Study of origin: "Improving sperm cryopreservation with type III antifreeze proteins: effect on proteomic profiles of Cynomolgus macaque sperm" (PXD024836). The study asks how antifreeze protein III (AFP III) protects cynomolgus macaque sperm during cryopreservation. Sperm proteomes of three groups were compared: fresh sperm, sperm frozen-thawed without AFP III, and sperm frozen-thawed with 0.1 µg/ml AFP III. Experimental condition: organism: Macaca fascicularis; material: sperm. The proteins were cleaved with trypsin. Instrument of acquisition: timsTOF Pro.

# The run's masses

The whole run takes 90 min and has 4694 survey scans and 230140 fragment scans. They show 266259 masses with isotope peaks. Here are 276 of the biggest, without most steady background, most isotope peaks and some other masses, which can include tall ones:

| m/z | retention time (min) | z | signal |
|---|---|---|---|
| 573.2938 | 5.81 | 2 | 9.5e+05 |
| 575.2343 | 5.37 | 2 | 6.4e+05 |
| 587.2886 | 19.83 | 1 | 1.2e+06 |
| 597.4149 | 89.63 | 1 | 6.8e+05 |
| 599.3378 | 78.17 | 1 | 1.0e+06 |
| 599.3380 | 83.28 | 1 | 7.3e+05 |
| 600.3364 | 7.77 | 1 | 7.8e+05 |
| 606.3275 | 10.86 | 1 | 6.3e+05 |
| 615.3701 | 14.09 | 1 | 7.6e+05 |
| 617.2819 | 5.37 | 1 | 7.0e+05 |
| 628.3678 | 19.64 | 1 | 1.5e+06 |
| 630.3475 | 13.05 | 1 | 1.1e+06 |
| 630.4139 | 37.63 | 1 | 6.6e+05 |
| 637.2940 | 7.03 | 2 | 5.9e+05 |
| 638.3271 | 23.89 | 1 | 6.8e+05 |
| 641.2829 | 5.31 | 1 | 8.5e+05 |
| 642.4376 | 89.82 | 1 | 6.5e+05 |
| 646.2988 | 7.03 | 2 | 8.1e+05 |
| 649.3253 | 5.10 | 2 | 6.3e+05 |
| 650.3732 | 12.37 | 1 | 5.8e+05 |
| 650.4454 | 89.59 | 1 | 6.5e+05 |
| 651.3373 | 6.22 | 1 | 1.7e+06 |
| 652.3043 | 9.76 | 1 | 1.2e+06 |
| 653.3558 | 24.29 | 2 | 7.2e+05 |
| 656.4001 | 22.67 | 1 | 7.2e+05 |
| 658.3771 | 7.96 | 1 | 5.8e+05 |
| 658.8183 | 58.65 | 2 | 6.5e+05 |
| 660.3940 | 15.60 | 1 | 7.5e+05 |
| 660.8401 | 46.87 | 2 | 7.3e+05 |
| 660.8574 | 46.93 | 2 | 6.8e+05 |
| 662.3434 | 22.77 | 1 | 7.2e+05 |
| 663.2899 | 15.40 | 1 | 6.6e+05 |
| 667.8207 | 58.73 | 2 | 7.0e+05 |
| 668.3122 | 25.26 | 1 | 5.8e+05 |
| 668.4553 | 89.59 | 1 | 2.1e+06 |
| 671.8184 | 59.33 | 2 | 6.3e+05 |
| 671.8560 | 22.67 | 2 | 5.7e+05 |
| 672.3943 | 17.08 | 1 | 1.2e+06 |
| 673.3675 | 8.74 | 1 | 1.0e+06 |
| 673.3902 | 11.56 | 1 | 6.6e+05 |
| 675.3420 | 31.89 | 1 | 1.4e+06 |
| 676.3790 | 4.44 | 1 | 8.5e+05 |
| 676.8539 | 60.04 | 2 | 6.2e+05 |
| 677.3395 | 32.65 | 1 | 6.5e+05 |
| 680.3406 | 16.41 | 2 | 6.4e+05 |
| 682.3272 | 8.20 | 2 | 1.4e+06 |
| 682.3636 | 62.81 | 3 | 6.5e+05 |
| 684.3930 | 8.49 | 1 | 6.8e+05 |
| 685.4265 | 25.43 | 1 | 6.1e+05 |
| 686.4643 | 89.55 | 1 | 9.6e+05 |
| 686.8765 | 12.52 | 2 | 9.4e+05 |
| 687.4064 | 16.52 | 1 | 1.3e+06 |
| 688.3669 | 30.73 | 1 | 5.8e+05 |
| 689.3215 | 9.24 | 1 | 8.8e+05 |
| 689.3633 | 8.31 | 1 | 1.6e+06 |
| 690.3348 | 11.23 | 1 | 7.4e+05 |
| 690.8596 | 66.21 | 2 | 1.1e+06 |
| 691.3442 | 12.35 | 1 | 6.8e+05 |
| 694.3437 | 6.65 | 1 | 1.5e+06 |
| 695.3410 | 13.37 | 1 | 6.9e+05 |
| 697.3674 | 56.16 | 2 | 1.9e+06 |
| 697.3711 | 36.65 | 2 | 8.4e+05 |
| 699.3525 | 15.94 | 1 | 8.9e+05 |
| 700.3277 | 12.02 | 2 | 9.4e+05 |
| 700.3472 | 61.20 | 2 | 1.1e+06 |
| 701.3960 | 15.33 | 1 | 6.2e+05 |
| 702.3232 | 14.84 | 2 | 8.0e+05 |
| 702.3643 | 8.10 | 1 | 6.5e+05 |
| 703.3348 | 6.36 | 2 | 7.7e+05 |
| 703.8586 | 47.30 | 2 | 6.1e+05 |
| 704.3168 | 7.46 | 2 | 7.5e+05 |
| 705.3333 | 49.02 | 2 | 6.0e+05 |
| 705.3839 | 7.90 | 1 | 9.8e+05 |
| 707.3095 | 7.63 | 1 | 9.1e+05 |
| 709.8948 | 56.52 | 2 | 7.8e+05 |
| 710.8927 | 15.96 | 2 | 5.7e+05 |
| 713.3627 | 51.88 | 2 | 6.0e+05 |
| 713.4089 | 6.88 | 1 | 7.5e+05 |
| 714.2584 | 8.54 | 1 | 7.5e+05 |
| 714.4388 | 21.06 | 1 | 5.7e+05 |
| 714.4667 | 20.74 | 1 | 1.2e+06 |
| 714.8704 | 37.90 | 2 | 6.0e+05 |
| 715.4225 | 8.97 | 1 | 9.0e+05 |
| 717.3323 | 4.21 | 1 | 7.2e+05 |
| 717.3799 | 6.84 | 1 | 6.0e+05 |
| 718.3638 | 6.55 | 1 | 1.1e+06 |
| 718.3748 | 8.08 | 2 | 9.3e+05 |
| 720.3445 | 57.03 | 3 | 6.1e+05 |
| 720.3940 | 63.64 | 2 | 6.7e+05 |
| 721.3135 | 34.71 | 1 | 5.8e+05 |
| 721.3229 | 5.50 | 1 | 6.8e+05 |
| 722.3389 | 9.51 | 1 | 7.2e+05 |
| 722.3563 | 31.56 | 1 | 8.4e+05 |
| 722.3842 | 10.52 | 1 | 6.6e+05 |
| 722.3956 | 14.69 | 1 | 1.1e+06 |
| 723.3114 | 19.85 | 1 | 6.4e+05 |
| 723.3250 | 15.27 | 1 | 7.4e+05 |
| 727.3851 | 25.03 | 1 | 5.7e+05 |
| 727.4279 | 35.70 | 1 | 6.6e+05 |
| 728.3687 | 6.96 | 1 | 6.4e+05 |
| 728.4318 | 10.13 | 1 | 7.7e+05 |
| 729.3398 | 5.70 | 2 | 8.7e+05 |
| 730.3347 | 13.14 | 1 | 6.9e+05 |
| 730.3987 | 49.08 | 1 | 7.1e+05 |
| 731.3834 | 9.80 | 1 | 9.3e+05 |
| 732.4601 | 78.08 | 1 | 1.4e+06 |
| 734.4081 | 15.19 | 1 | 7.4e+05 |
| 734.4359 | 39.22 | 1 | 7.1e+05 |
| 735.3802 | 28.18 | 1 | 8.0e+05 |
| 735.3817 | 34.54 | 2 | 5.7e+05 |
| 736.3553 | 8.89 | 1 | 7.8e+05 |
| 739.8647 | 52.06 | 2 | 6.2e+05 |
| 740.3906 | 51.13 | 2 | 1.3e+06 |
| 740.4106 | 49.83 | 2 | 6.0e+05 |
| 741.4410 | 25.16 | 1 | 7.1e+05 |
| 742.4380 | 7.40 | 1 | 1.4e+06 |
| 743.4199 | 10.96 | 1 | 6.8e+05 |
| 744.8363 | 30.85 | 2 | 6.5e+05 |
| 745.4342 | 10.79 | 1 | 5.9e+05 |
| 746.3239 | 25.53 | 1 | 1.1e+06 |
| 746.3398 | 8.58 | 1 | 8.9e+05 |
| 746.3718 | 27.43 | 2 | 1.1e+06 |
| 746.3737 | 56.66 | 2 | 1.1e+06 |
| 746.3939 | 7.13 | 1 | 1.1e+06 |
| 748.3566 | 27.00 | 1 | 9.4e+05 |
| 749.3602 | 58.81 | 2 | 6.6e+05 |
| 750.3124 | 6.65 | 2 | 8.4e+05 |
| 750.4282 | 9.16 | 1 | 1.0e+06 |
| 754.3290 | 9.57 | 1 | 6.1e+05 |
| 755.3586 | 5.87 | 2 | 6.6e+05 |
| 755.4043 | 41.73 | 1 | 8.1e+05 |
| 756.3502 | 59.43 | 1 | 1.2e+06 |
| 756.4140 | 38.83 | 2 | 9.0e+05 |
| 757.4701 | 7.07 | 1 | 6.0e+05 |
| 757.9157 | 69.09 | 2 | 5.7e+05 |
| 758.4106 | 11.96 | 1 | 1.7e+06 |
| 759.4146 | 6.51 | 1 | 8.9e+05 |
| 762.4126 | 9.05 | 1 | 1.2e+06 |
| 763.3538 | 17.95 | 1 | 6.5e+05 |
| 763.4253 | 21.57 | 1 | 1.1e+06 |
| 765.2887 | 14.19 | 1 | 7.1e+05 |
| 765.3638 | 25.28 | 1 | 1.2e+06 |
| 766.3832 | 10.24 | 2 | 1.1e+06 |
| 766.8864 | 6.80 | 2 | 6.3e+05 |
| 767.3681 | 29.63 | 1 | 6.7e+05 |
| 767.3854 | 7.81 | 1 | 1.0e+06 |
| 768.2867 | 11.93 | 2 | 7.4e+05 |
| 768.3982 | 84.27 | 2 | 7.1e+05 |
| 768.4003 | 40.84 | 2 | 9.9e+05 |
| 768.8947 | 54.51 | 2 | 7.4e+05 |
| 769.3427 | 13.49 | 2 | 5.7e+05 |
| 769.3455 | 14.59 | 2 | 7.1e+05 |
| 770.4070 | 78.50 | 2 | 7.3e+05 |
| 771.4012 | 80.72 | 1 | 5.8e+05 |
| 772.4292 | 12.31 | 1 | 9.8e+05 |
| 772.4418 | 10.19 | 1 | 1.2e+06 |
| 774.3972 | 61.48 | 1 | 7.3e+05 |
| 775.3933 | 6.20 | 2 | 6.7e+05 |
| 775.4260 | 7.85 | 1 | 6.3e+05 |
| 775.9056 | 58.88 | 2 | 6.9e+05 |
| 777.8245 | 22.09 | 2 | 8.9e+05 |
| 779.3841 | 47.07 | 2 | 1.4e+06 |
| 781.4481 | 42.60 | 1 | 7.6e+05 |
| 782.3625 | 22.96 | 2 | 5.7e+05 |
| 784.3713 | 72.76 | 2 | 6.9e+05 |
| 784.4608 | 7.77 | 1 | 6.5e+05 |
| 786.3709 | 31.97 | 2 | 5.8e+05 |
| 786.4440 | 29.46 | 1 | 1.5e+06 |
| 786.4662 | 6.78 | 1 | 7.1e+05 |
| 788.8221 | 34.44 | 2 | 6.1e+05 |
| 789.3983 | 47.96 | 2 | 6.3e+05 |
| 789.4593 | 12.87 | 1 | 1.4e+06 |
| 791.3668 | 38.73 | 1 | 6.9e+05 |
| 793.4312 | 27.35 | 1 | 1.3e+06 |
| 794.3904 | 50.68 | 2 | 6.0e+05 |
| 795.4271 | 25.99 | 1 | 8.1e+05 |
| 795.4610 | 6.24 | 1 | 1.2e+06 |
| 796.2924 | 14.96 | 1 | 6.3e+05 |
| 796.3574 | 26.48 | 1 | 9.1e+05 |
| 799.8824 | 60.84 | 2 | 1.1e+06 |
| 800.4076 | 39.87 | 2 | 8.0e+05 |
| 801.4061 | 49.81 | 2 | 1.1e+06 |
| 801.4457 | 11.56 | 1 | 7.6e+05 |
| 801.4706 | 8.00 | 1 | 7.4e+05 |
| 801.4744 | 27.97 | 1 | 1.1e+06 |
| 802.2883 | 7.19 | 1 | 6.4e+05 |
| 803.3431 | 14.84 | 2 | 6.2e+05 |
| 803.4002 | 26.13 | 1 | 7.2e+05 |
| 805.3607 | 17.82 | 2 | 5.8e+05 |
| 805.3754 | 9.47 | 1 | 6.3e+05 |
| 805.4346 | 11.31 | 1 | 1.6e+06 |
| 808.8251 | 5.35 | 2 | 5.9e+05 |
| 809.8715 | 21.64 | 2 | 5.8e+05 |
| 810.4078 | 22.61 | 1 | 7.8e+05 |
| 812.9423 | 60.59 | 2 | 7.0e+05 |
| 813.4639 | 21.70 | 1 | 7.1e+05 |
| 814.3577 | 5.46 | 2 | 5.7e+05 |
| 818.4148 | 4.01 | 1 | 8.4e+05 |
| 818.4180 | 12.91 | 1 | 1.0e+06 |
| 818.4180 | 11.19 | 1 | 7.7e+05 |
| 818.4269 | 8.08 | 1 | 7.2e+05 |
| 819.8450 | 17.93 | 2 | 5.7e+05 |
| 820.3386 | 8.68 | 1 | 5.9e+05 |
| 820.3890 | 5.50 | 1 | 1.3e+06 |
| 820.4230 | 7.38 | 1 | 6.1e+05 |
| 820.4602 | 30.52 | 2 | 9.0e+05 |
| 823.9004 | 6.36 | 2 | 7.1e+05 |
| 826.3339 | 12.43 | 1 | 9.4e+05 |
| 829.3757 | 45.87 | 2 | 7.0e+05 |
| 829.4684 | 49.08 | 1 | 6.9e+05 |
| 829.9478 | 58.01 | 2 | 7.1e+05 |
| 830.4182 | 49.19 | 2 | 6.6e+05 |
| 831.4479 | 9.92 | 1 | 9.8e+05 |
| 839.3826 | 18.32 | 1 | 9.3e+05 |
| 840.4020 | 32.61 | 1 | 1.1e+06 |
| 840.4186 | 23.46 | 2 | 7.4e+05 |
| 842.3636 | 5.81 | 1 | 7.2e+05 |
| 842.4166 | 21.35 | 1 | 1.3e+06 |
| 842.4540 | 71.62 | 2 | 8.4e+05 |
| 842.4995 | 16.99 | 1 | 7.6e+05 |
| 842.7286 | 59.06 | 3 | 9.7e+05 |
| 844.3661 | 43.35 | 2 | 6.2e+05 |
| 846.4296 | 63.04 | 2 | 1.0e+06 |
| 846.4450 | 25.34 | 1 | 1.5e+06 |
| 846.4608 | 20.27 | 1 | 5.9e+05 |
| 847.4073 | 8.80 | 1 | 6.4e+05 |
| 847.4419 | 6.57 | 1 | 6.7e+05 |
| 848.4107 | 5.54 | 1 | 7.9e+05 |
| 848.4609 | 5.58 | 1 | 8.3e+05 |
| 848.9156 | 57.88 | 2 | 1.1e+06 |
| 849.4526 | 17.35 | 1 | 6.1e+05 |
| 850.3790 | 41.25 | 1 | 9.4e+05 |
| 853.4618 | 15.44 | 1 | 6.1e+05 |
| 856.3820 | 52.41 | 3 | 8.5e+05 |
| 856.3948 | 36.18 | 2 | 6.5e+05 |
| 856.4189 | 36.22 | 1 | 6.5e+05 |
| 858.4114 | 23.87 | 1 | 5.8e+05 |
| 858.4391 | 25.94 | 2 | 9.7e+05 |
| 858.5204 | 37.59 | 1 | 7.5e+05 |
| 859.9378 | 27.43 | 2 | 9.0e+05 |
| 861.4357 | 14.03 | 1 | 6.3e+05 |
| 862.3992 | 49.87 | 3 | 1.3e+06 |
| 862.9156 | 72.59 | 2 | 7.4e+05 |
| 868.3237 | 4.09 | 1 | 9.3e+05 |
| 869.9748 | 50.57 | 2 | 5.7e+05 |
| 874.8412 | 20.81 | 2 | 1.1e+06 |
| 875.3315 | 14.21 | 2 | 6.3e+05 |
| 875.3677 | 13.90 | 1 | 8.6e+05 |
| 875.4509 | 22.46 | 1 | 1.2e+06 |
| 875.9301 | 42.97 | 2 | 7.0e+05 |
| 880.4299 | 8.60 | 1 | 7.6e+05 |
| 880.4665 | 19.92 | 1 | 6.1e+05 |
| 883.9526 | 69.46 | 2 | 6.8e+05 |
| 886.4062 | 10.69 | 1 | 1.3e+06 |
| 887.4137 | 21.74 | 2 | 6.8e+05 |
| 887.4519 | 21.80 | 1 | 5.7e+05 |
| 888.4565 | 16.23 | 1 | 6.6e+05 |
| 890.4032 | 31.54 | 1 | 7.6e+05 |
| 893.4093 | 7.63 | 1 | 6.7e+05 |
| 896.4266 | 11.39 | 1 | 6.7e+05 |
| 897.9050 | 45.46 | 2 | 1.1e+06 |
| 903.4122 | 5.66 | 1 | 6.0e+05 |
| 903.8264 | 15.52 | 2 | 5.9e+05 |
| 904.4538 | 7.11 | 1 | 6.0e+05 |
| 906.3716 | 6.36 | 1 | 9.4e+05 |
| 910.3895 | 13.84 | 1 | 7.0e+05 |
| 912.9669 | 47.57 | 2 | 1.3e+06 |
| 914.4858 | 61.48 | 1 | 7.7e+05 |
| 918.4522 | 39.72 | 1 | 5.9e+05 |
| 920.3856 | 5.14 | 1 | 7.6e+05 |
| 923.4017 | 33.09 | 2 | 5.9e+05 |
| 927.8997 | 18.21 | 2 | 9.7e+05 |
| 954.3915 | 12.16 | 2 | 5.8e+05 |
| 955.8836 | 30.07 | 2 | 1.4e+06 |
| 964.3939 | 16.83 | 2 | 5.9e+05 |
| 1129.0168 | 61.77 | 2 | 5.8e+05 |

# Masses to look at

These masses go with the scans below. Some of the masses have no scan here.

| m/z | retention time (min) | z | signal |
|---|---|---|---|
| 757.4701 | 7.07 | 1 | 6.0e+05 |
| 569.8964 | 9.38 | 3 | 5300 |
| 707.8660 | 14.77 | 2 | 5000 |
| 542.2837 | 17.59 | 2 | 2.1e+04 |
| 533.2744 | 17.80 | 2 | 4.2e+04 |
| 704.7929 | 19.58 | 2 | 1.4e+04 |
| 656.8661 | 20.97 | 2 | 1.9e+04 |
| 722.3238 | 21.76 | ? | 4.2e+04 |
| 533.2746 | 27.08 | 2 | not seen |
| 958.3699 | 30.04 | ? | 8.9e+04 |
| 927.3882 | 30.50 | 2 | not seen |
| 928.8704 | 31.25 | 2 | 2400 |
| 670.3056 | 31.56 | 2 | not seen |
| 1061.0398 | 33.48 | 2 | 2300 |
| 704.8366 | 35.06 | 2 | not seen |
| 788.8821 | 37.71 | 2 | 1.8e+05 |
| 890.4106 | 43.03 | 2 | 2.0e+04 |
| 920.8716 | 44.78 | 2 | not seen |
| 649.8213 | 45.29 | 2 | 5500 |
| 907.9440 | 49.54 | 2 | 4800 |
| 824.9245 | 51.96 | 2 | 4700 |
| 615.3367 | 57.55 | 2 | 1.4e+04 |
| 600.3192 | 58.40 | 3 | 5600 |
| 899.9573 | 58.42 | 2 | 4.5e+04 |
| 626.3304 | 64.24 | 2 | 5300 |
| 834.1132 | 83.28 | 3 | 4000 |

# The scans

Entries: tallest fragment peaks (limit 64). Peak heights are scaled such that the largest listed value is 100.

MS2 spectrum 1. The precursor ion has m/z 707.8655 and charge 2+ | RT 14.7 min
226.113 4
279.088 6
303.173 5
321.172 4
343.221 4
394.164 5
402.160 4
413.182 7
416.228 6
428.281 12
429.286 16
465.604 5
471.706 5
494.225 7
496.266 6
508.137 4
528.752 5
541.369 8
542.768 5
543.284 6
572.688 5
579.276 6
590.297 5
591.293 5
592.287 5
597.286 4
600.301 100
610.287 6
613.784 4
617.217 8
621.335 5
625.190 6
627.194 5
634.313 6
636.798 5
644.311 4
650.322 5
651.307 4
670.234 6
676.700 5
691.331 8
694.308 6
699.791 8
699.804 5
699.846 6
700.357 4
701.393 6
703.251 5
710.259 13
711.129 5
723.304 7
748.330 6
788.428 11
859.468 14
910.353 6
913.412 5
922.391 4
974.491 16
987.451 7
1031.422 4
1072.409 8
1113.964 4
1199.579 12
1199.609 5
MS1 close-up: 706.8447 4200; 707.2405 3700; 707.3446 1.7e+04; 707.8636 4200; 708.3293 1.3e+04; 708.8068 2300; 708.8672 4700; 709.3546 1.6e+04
Candidate: SKPQDASC(cam)LPALK (0.99)
Peak identities: 600.301 y11++, 974.491 y9, 859.468 y8, 428.281 y4, 788.428 y7, 541.369 y5, 987.451 b9, 494.225 b9++, 701.393 y6, 610.287 b6-NH3, 1199.609 y11, 591.293 y11-H2O++, 542.768 b10++, 402.160 internal-QDAS

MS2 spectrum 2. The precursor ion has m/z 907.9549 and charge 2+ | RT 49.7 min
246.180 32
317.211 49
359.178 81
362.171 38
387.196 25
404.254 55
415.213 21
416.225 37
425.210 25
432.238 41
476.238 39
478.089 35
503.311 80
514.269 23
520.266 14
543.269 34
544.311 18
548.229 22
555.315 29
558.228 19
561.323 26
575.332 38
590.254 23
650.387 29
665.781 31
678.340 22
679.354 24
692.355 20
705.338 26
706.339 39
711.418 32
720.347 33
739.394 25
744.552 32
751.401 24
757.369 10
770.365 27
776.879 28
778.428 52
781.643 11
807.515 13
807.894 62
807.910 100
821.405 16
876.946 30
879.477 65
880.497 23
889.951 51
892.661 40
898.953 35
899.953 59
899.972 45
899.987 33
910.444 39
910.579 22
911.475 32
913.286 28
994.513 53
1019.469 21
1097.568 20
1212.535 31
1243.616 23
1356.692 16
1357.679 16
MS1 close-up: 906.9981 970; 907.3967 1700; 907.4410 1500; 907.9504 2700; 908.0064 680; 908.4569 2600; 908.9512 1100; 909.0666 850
Candidate: SITGTLM(ox)TDTQFVSAVK (0.99)
Peak identities: 807.910 y15++, 503.311 y5, 879.477 y8, 404.254 y4, 994.513 y9, 778.428 y7, 317.211 y3, 362.171 internal-TLM(ox), 898.953 parent-H2O++, 720.347 b7, 246.180 y2, 555.315 b6-H2O, 650.387 y6, 678.340 y12++, 1019.469 b10-H2O, 692.355 a7, 821.405 b8, 757.369 y14++

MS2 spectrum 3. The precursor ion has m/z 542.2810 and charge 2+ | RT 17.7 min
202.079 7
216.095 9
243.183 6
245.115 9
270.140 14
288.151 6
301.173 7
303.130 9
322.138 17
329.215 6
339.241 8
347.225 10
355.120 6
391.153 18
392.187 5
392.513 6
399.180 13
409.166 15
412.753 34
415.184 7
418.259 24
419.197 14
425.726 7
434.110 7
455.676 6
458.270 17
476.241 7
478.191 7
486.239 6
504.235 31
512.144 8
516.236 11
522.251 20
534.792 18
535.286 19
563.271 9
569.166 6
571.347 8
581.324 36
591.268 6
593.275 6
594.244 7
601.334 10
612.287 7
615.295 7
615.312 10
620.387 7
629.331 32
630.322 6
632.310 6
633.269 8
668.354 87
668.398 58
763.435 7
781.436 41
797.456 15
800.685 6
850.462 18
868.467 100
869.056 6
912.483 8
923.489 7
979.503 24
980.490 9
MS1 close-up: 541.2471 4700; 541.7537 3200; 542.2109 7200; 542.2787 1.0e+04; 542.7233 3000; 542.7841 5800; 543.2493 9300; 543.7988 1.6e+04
Candidate: SQSLSYASLK (0.99)
Peak identities: 868.467 y8, 668.354 y6, 781.436 y7, 581.324 y5, 979.503 y9-NH3, 418.259 y4, 850.462 y8-H2O, 322.138 internal-SYA, 409.166 internal-SYAS, 270.140 internal-SLS-H2O, 399.180 b4-NH3, 347.225 y3, 303.130 b3, 216.095 b2, 763.435 y7-H2O, 425.726 y8-H2O++, 329.215 y3-H2O, 288.151 internal-SLS

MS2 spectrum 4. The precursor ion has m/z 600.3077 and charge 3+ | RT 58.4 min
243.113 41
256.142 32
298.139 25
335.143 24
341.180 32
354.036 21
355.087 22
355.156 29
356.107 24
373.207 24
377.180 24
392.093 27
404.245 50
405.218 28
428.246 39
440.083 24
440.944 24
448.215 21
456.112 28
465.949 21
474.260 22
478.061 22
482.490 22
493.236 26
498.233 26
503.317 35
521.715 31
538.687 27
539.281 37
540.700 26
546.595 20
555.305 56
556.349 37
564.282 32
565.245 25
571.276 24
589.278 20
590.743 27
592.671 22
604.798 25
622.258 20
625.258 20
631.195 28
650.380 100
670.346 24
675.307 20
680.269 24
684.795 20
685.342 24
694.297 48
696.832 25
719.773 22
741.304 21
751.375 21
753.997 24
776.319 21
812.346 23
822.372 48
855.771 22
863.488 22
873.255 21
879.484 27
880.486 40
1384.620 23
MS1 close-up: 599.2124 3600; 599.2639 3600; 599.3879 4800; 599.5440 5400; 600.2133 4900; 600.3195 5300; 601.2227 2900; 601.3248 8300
Relative to scan 2, this peptide measures about 15.99 Da lighter. Recurring here: that scan's y4, y5, y6 and y8. Moved by the same mass, divided by the ion's charge: that scan's y12++ to 670.346.
Candidate: SITGTLMTDTQFVSAVK (0.90)
Peak identities: 650.380 y6, 555.305 b6-H2O, 404.245 y4, 539.281 y10-H2O++, 503.317 y5, 341.180 b4-H2O, 879.484 y8, 604.798 y11-H2O++, 373.207 internal-ITGT, 377.180 internal-TQF, 670.346 y12++

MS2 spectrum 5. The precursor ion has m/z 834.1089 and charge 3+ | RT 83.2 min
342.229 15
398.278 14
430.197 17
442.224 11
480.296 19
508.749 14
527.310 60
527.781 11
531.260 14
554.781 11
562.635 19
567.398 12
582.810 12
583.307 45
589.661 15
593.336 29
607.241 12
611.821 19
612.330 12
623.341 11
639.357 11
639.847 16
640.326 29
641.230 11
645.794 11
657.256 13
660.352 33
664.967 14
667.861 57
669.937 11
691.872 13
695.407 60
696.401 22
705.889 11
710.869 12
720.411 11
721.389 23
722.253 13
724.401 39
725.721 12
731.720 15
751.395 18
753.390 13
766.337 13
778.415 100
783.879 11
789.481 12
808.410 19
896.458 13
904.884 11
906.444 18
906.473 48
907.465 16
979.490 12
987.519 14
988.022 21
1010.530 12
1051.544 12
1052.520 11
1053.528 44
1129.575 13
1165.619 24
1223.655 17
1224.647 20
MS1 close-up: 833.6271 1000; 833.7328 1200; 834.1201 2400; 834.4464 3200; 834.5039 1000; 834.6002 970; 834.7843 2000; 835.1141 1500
Candidate: LIK(carb)EPAPDSGLLGLFQGQNPLLH (0.65); else (carb)-LIKEPAPDSGLLGLFQGQNPLLH (0.20)
Peak identities under the best match: 778.415 y7, 695.407 b6, 527.310 b4, 667.861 b13++, 906.473 y8, 583.307 internal-PDSGLL, 1053.528 y9, 724.401 b14++, 660.352 y12-NH3++, 593.336 y5, 721.389 y6, 988.022 y19++ M+1, 1223.655 y11, 907.465 b8, 398.278 b3, 987.519 y19++, 612.330 y11++, 1051.544 b10, 582.810 b11++, 639.357 b12++

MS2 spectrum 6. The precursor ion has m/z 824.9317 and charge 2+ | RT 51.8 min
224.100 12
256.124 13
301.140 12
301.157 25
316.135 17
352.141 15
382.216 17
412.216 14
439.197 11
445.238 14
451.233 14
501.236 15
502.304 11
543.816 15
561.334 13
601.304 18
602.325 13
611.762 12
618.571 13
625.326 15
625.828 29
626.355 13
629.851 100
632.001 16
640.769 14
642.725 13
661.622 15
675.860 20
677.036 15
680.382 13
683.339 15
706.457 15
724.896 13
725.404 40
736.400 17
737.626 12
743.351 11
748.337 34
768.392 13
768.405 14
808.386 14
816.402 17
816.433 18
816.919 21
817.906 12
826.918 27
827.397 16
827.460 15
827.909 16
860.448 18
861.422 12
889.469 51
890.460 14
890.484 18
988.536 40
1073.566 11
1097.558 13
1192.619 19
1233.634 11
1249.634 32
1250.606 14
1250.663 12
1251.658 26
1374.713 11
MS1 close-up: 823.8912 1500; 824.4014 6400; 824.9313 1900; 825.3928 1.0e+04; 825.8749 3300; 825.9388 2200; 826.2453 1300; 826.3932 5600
Candidate: NSVVGGFVSHYLLEK (0.90)
Peak identities: 889.469 y7, 988.536 y8, 1249.634 y11, 1192.619 y10, 625.326 y11++, 445.238 y7++

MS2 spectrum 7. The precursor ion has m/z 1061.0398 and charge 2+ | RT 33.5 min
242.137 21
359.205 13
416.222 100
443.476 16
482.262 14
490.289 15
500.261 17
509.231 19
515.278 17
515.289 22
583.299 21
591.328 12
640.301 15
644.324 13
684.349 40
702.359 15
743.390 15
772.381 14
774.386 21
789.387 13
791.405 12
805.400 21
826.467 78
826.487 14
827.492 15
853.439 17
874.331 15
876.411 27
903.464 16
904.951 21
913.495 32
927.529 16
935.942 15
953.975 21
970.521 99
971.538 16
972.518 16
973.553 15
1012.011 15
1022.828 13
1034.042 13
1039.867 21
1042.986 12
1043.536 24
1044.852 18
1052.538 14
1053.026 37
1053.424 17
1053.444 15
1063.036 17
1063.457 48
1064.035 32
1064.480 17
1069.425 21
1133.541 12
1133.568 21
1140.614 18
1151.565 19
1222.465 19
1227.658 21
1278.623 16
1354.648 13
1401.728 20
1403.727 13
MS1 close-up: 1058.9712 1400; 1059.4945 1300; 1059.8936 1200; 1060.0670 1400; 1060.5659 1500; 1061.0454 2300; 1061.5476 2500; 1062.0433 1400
Candidate: TITTTTTSSSGLGSPTIVGSPR (0.90)
Peak identities: 416.222 y4, 970.521 y10, 913.495 y9, 876.411 b9-H2O, 515.289 y5, 1227.658 y13, 953.975 y20++, 1133.568 b12-H2O, 1401.728 y15, 1151.565 b12, 1140.614 y12, 500.261 b5-H2O, 903.464 y19++, 702.359 b7-H2O, 743.390 y16-NH3++, 1052.538 parent-NH3++, 826.487 y8, 789.387 b8-H2O, 359.205 y3

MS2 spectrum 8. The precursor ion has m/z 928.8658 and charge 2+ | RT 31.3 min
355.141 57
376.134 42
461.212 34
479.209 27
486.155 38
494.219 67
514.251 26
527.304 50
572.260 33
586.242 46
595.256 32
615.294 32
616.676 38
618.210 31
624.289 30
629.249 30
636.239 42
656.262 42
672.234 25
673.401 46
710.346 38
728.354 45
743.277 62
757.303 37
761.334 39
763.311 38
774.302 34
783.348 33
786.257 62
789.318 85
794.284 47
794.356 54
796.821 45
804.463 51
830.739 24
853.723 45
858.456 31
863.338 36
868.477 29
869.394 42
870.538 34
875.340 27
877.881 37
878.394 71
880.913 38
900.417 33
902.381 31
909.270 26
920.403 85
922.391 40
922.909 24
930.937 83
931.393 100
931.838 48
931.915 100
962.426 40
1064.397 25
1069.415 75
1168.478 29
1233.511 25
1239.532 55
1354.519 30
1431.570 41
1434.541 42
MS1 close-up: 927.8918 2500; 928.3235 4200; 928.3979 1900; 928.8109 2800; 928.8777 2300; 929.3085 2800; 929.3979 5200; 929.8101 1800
Candidate: DMQQDAVDC(cam)ATQAM(ox)EK (0.85)
Peak identities: 1069.415 y9, 494.219 y4, 794.356 y7, 796.821 y14-H2O++, 1434.541 b13, 486.155 b4-NH3, 618.210 b5, 1168.478 y10

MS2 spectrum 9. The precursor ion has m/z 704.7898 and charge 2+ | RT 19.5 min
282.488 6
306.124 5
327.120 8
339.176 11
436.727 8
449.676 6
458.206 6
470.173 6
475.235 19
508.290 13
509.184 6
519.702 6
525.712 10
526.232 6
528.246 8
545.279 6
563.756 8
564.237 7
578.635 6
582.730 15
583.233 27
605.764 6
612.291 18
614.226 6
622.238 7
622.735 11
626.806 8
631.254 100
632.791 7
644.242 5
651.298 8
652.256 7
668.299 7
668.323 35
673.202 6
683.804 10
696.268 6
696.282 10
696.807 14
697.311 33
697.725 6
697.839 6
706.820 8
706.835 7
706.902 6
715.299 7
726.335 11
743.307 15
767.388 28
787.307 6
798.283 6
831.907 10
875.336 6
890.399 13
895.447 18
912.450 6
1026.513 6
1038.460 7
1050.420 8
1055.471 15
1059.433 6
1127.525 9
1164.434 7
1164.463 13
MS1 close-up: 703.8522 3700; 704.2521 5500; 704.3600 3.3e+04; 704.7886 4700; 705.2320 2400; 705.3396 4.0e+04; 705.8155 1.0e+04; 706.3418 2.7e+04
Candidate: FPDC(cam)YNHHYR (0.99)
Peak identities: 631.254 y9++, 475.235 y3, 612.291 y4, 582.730 y8++, 1164.463 y8, 726.335 y5, 622.735 y9-NH3++, 696.282 parent-NH3++, 458.206 y3-NH3

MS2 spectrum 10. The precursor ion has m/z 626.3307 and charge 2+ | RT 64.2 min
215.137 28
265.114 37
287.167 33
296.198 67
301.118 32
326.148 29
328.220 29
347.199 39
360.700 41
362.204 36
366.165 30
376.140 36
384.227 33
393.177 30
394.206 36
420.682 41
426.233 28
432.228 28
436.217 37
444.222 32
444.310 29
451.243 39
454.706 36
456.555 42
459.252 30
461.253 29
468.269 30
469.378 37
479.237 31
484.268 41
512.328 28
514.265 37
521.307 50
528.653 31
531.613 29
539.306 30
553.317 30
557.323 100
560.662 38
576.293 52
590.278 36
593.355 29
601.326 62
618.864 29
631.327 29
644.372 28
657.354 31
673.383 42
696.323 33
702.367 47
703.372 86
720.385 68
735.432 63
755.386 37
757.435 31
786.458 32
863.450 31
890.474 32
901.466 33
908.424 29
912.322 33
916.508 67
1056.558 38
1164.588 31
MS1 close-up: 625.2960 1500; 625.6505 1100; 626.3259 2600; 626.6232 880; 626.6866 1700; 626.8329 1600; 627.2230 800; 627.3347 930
Candidate: TLLQTYPVVSM (0.98)
Peak identities: 557.323 b5, 720.385 b6, 916.508 b8, 514.265 y5-H2O, 328.220 b3, 215.137 b2

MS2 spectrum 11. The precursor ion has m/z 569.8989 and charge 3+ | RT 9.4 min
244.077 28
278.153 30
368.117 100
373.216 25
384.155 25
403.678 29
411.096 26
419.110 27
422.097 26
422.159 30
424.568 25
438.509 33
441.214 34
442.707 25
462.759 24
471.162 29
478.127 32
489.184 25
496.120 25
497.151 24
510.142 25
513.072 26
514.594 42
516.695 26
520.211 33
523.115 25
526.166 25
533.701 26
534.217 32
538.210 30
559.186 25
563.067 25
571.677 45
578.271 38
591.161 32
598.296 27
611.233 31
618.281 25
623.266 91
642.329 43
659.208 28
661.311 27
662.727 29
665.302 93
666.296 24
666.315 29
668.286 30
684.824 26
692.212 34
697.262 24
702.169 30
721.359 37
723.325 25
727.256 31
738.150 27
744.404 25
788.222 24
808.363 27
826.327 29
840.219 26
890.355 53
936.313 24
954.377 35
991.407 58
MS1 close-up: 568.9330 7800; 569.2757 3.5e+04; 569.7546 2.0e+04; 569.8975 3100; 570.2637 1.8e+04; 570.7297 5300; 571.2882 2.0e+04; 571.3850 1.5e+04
Candidate: GVVHDDMEC(cam)SHYMK (0.85)
Peak identities: 665.302 y5, 623.266 b6, 578.271 y4, 954.377 y7, 441.214 y3, 278.153 y2

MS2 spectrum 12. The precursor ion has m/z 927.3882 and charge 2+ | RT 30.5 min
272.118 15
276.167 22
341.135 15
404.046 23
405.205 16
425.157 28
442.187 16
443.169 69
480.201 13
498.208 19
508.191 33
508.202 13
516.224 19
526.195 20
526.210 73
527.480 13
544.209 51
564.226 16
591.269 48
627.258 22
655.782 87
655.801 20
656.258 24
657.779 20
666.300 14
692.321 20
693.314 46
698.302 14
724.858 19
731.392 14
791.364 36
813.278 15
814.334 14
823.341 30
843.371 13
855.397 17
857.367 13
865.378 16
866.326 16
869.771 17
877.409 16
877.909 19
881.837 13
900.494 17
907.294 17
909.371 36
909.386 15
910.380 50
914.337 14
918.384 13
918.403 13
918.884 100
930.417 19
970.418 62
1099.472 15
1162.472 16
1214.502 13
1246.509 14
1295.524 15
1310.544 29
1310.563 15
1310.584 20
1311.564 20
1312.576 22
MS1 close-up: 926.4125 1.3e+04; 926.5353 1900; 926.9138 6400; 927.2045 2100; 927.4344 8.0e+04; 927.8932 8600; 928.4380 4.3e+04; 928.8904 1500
Candidate: EPSETPDQFMTADETR (0.99)
Peak identities: 918.884 parent-NH3++, 655.782 y11++, 526.210 b5-H2O, 443.169 b4, 970.418 y8, 591.269 y5, 823.341 y7, 425.157 b4-H2O, 627.258 internal-PSETPD, 1312.576 y11 M+2, 276.167 y2, 692.321 y6, 1311.564 y11 M+1, 442.187 internal-TPDQ, 1162.472 b10, 405.205 y3, 1310.563 y11, 814.334 y14++, 1246.509 b11-NH3, 918.384 parent-H2O++

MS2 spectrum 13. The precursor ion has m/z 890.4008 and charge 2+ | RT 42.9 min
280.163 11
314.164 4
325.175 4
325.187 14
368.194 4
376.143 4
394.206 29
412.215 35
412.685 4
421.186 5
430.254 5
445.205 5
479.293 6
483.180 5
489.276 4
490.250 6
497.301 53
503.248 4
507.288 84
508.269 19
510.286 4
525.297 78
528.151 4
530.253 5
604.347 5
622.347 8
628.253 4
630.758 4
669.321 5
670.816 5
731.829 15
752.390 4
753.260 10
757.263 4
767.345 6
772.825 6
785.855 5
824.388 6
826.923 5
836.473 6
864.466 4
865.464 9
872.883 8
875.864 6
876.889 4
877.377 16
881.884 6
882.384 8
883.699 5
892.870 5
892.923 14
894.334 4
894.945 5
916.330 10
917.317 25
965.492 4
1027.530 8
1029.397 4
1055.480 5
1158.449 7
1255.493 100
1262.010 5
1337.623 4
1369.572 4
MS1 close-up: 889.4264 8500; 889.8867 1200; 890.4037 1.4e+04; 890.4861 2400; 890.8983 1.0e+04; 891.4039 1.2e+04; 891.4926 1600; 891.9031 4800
Candidate: PLNSLPELYC(cam)C(cam)EER (0.99)
Peak identities: 1255.493 y9, 507.288 b5-H2O, 525.297 b5, 497.301 a5, 412.215 b4, 394.206 b4-H2O, 508.269 b5-NH3, 325.187 b3, 753.260 y5, 916.330 y6, 1027.530 b9, 622.347 b6, 882.384 parent-NH3++ M+1, 1158.449 y8, 836.473 a8, 881.884 parent-NH3++, 604.347 b6-H2O, 864.466 b8, 628.253 y9++, 1029.397 y7, 503.248 internal-PELY

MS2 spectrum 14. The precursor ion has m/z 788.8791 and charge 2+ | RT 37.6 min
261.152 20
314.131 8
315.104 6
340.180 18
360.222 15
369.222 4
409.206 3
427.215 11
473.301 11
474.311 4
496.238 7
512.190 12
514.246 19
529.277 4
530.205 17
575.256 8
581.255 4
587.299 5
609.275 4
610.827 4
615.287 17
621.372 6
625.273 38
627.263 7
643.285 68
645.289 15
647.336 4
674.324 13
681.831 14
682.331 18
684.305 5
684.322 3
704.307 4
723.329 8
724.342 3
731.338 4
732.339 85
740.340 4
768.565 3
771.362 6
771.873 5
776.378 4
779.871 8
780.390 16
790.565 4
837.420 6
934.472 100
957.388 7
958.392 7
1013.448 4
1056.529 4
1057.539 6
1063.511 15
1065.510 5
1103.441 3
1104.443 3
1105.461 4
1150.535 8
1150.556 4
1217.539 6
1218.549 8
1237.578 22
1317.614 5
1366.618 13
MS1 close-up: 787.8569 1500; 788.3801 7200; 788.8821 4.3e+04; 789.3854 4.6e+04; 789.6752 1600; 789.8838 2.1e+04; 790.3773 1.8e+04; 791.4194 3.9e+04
Candidate: LPESSEPGC(cam)FLVGGK (0.99)
Peak identities: 934.472 y9, 732.339 y14++, 643.285 b6, 625.273 b6-H2O, 1237.578 y12, 261.152 y3, 514.246 b5, 340.180 b3, 530.205 internal-PESSE, 1063.511 y10, 360.222 y4, 1366.618 y13, 674.324 internal-PGC(cam)FLV, 427.215 b4, 473.301 y5, 1218.549 b11 M+1, 723.329 y14-H2O++, 575.256 internal-PGC(cam)FL, 779.871 parent-H2O++, 314.131 internal-PES, 958.392 b9 M+1, 957.388 b9, 496.238 b5-H2O, 1217.539 b11, 837.420 y8, 1150.556 y11, 740.340 b7, 409.206 b4-H2O

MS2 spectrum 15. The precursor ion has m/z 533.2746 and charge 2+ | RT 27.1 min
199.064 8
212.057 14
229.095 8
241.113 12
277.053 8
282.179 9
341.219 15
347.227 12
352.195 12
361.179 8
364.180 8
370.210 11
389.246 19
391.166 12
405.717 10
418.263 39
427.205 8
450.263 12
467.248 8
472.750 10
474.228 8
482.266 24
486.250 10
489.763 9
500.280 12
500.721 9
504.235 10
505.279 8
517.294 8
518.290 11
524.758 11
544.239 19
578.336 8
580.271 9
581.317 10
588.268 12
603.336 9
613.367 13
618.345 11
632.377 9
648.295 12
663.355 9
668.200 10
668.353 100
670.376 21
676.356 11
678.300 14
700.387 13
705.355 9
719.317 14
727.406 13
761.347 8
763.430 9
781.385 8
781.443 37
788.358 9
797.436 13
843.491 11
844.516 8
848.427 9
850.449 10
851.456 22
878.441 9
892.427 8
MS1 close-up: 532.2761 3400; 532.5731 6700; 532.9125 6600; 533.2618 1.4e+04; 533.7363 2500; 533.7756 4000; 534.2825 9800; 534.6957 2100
Candidate: SQS(-h2o)LSYASLK (0.30); else S(-h2o)QSLSYASLK (0.05)
Peak identities under the best match: 668.353 y6, 418.263 y4, 781.443 y7, 347.227 y3, 648.295 b6, 788.358 b8-H2O, 763.430 y7-H2O, 489.763 y9++

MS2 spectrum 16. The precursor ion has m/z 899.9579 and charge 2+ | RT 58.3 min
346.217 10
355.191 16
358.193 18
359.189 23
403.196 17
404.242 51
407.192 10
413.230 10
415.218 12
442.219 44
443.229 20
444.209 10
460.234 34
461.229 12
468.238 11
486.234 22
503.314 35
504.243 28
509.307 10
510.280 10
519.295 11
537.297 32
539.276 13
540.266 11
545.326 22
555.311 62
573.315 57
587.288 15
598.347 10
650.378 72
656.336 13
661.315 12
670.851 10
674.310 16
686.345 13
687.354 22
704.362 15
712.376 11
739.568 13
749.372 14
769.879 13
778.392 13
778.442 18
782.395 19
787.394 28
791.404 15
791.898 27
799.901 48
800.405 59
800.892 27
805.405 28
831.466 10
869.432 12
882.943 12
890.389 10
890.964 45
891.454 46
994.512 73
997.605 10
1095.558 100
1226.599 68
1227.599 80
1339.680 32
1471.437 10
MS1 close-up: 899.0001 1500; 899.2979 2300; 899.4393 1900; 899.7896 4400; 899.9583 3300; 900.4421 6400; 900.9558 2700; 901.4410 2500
The same neutral mass as scan 4, in a different charge state and at about the same time. Shared peaks include scan 4's y4, y5 and y6.
Candidate: SITGTLMTDTQFVSAVK (0.99)
Peak identities: 1095.558 y10, 1227.599 y11 M+1, 994.512 y9, 650.378 y6, 1226.599 y11, 555.311 b6-H2O, 800.405 y15++ M+1, 573.315 b6, 404.242 y4, 799.901 y15++, 891.454 parent-NH3++, 890.964 parent-H2O++, 442.219 b5-H2O, 503.314 y5, 460.234 b5, 1339.680 y12, 787.394 b8-H2O, 805.405 b8, 359.189 b4, 545.326 a6, 778.442 y7, 403.196 internal-GTLM, 704.362 b7, 749.372 y14++, 686.345 b7-H2O, 539.276 y10-H2O++

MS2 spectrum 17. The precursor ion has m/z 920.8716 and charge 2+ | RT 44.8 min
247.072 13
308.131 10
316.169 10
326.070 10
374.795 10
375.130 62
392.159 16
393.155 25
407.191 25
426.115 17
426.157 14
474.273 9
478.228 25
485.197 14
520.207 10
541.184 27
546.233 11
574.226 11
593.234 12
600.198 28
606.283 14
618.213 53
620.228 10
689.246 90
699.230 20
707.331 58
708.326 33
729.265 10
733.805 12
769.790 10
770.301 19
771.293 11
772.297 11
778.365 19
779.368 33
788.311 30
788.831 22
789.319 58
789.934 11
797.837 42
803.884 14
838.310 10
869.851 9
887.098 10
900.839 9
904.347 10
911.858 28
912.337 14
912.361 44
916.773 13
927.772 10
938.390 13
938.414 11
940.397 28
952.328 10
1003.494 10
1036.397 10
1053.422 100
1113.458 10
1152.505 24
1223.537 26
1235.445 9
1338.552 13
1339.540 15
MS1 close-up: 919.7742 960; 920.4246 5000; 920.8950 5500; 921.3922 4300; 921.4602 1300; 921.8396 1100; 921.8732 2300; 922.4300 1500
Relative to scan 8, this peptide measures about 15.99 Da lighter. The peaks in common include that scan's b5. Moved by the same mass: scan 8's y4 to 478.228, y7 to 778.365, y9 to 1053.422, y10 to 1152.505.
Candidate: DMQQDAVDC(cam)ATQAMEK (0.99)
Peak identities: 1053.422 y9, 689.246 b6, 375.130 b3, 789.319 y14-NH3++, 707.331 y6, 618.213 b5, 912.361 parent-NH3++, 797.837 y14++, 788.311 b7, 911.858 parent-H2O++, 600.198 b5-H2O, 1223.537 y11, 407.191 y3, 478.228 y4, 1152.505 y10, 788.831 y14-H2O++, 770.301 b7-H2O, 778.365 y7, 606.283 y5, 247.072 b2, 1338.552 y12, 938.390 y8, 733.805 y13++, 772.297 b7-NH3 M+1, 771.293 b7-NH3, 1036.397 y9-NH3, 1235.445 b11

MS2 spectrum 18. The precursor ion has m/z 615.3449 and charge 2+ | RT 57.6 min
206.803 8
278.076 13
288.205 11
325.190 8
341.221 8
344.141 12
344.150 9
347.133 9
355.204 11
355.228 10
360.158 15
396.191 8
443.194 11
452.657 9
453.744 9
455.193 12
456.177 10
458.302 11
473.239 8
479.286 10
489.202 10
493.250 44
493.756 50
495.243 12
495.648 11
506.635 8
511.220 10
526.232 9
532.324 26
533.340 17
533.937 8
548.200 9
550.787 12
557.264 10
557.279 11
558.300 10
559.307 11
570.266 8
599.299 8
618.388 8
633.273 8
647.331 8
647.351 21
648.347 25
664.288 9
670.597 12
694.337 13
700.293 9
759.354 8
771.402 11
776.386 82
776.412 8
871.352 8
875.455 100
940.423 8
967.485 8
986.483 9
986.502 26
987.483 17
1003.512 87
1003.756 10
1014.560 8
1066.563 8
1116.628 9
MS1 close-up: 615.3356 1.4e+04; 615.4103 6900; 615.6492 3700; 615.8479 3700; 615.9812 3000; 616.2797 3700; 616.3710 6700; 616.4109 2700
Candidate: LIQVEDLMLR (0.99)
Peak identities: 875.455 y7, 1003.512 y8, 776.386 y6, 493.756 y8-NH3++, 493.250 y8-H2O++, 532.324 y4, 986.502 y8-NH3, 647.351 y5, 360.158 internal-DLM, 344.141 internal-VED, 288.205 y2, 355.228 b3, 759.354 y6-NH3, 473.239 internal-DLML

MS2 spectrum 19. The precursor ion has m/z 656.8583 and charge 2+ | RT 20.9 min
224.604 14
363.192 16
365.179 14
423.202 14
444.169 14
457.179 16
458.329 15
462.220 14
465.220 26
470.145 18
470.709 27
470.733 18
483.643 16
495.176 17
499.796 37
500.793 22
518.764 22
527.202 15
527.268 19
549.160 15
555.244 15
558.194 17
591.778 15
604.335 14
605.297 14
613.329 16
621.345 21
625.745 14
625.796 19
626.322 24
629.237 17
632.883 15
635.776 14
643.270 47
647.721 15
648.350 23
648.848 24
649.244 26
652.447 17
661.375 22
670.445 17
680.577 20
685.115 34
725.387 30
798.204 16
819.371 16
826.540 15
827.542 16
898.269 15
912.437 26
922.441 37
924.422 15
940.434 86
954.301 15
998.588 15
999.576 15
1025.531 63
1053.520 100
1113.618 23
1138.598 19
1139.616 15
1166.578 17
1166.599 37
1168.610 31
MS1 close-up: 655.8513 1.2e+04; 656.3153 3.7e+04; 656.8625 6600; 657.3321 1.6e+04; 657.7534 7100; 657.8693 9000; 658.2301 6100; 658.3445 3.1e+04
Candidate: AQDGDRPLSILK (0.99)
Peak identities: 1053.520 b10, 940.434 b9, 1025.531 a10, 643.270 b6, 922.441 b9-H2O, 499.796 y9++, 1166.599 b11, 912.437 a9, 648.848 parent-NH3++ M+1, 648.350 parent-NH3++, 1113.618 y10, 518.764 b10-NH3++, 621.345 y11++, 527.268 b10++, 470.145 b5-NH3, 470.733 b9++, 670.445 y6, 652.447 y6-H2O, 827.542 y7 M+1, 826.540 y7, 998.588 y9, 462.220 b9-NH3++

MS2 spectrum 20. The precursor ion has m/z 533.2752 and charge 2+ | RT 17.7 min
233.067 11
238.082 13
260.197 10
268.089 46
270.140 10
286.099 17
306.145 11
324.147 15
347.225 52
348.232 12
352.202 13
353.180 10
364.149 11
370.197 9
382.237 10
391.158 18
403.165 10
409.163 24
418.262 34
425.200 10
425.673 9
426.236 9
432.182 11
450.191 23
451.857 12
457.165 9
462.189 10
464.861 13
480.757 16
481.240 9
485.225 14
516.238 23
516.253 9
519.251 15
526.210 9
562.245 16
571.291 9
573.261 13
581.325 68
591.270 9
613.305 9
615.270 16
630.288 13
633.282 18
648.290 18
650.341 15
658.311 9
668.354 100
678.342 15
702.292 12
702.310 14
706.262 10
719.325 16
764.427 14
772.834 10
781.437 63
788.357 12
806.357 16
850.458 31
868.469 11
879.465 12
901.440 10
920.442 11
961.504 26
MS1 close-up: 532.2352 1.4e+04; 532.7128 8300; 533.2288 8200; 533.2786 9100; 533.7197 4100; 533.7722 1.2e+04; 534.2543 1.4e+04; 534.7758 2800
Relative to scan 3, this peptide measures about 18.01 Da lighter. The peaks in common include that scan's y3, y4, y5, y6, y7 and y8.
Candidate: S(-h2o)QSLSYASLK (0.50); else SQS(-h2o)LSYASLK (0.35)
Peak identities under the best match: 668.354 y6, 581.325 y5, 781.437 y7, 347.225 y3, 268.089 b3-NH3, 418.262 y4, 850.458 y8-H2O, 648.290 b6, 719.325 b7, 806.357 b8, 650.341 y6-H2O, 485.225 b5, 702.310 b7-NH3, 630.288 b6-H2O, 788.357 b8-H2O, 868.469 y8, 260.197 y2, 901.440 b9-H2O

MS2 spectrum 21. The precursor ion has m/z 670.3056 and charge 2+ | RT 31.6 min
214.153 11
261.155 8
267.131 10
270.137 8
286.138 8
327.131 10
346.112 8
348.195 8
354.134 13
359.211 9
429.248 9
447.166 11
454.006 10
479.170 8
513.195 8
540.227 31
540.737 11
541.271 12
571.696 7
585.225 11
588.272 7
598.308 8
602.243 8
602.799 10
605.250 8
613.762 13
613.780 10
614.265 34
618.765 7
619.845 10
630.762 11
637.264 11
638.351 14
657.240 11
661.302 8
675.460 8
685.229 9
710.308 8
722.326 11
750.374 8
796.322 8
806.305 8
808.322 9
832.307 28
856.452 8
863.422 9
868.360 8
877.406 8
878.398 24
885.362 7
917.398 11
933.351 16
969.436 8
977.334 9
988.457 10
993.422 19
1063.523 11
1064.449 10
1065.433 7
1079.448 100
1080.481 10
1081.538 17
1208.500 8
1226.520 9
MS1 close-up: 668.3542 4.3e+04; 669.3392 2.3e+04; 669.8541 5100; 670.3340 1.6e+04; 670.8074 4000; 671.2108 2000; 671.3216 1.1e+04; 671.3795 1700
Candidate: LFSDESEHFTK (0.98)
Peak identities: 1079.448 y9, 540.227 y9++, 354.134 internal-SEH, 613.762 y10++, 808.322 b7, 1226.520 y10, 661.302 parent-H2O++, 1208.500 y10-H2O, 605.250 y10-NH3++, 877.406 y7, 261.155 b2, 479.170 internal-FSDE

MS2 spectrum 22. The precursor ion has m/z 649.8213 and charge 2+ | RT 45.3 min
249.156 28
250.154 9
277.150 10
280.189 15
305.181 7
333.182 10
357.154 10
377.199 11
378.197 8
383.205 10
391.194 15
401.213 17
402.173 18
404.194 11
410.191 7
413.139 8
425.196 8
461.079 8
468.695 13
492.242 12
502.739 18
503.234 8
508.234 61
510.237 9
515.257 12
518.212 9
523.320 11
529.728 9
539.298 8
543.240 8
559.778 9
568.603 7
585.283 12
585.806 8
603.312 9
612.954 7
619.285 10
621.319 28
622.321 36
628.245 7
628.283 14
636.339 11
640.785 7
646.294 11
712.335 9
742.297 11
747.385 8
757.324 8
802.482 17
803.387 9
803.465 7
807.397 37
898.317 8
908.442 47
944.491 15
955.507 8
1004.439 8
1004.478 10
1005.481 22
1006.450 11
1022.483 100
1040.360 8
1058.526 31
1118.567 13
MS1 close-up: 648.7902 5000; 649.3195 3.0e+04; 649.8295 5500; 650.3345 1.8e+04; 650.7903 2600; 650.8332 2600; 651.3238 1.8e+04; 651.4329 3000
Candidate: YLNTWLMETK (0.99)
Peak identities: 1022.483 y8, 508.234 y4, 908.442 y7, 807.397 y6, 249.156 a2, 621.319 y5, 402.173 internal-NTW, 502.739 y8-H2O++, 401.213 internal-TWL, 391.194 b3, 515.257 internal-LNTW, 492.242 b4, 377.199 y3, 383.205 internal-TWL-H2O, 277.150 b2, 1004.478 y8-H2O, 559.778 y9-NH3++, 603.312 y5-H2O, 503.234 y8-NH3++

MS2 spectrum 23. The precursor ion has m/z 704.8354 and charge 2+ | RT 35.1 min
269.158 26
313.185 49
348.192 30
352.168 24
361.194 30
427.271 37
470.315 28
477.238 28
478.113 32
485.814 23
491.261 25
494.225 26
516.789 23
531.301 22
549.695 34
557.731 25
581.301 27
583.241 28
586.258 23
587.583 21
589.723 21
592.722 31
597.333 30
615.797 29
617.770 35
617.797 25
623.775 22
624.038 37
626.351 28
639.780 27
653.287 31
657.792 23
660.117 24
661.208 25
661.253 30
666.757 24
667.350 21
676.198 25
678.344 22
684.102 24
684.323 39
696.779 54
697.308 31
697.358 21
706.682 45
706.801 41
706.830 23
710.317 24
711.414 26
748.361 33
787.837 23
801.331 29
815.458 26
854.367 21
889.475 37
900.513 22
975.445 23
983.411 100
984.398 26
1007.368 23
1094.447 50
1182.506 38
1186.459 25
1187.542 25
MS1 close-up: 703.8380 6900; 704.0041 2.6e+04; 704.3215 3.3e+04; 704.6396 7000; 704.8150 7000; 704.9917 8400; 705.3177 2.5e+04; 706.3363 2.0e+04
Candidate: LLAQAEDFDQMK (0.90)
Peak identities: 983.411 y8, 1094.447 y9-NH3, 1182.506 y10, 626.351 b6, 583.241 y10-NH3++, 639.780 y11-NH3++

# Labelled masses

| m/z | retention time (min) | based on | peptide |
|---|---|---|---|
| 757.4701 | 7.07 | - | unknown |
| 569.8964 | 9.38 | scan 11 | GVVHDDMEC(cam)SHYMK |
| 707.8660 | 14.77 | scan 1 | SKPQDASC(cam)LPALK |
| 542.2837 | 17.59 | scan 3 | SQSLSYASLK |
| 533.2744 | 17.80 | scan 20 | S(-h2o)QSLSYASLK (site uncertain) |
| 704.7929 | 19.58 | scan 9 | FPDC(cam)YNHHYR |
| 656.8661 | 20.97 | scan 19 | AQDGDRPLSILK |
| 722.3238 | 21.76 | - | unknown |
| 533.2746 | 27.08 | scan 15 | SQS(-h2o)LSYASLK (only a guess) |
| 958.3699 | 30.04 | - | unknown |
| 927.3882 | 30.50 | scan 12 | EPSETPDQFMTADETR |
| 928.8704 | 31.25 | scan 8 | DMQQDAVDC(cam)ATQAM(ox)EK |
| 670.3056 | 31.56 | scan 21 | LFSDESEHFTK |
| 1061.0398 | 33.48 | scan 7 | TITTTTTSSSGLGSPTIVGSPR |
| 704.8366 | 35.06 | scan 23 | LLAQAEDFDQMK |
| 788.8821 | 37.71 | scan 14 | LPESSEPGC(cam)FLVGGK |
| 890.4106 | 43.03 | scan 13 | PLNSLPELYC(cam)C(cam)EER |
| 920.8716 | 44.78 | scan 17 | DMQQDAVDC(cam)ATQAMEK |
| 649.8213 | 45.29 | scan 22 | YLNTWLMETK |
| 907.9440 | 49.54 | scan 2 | SITGTLM(ox)TDTQFVSAVK |
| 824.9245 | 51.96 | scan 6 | NSVVGGFVSHYLLEK |
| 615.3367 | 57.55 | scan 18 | LIQVEDLMLR |
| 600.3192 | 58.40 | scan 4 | SITGTLMTDTQFVSAVK |
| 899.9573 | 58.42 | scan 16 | SITGTLMTDTQFVSAVK |
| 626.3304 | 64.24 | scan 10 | TLLQTYPVVSM |
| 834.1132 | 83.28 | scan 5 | LIK(carb)EPAPDSGLLGLFQGQNPLLH (site uncertain) |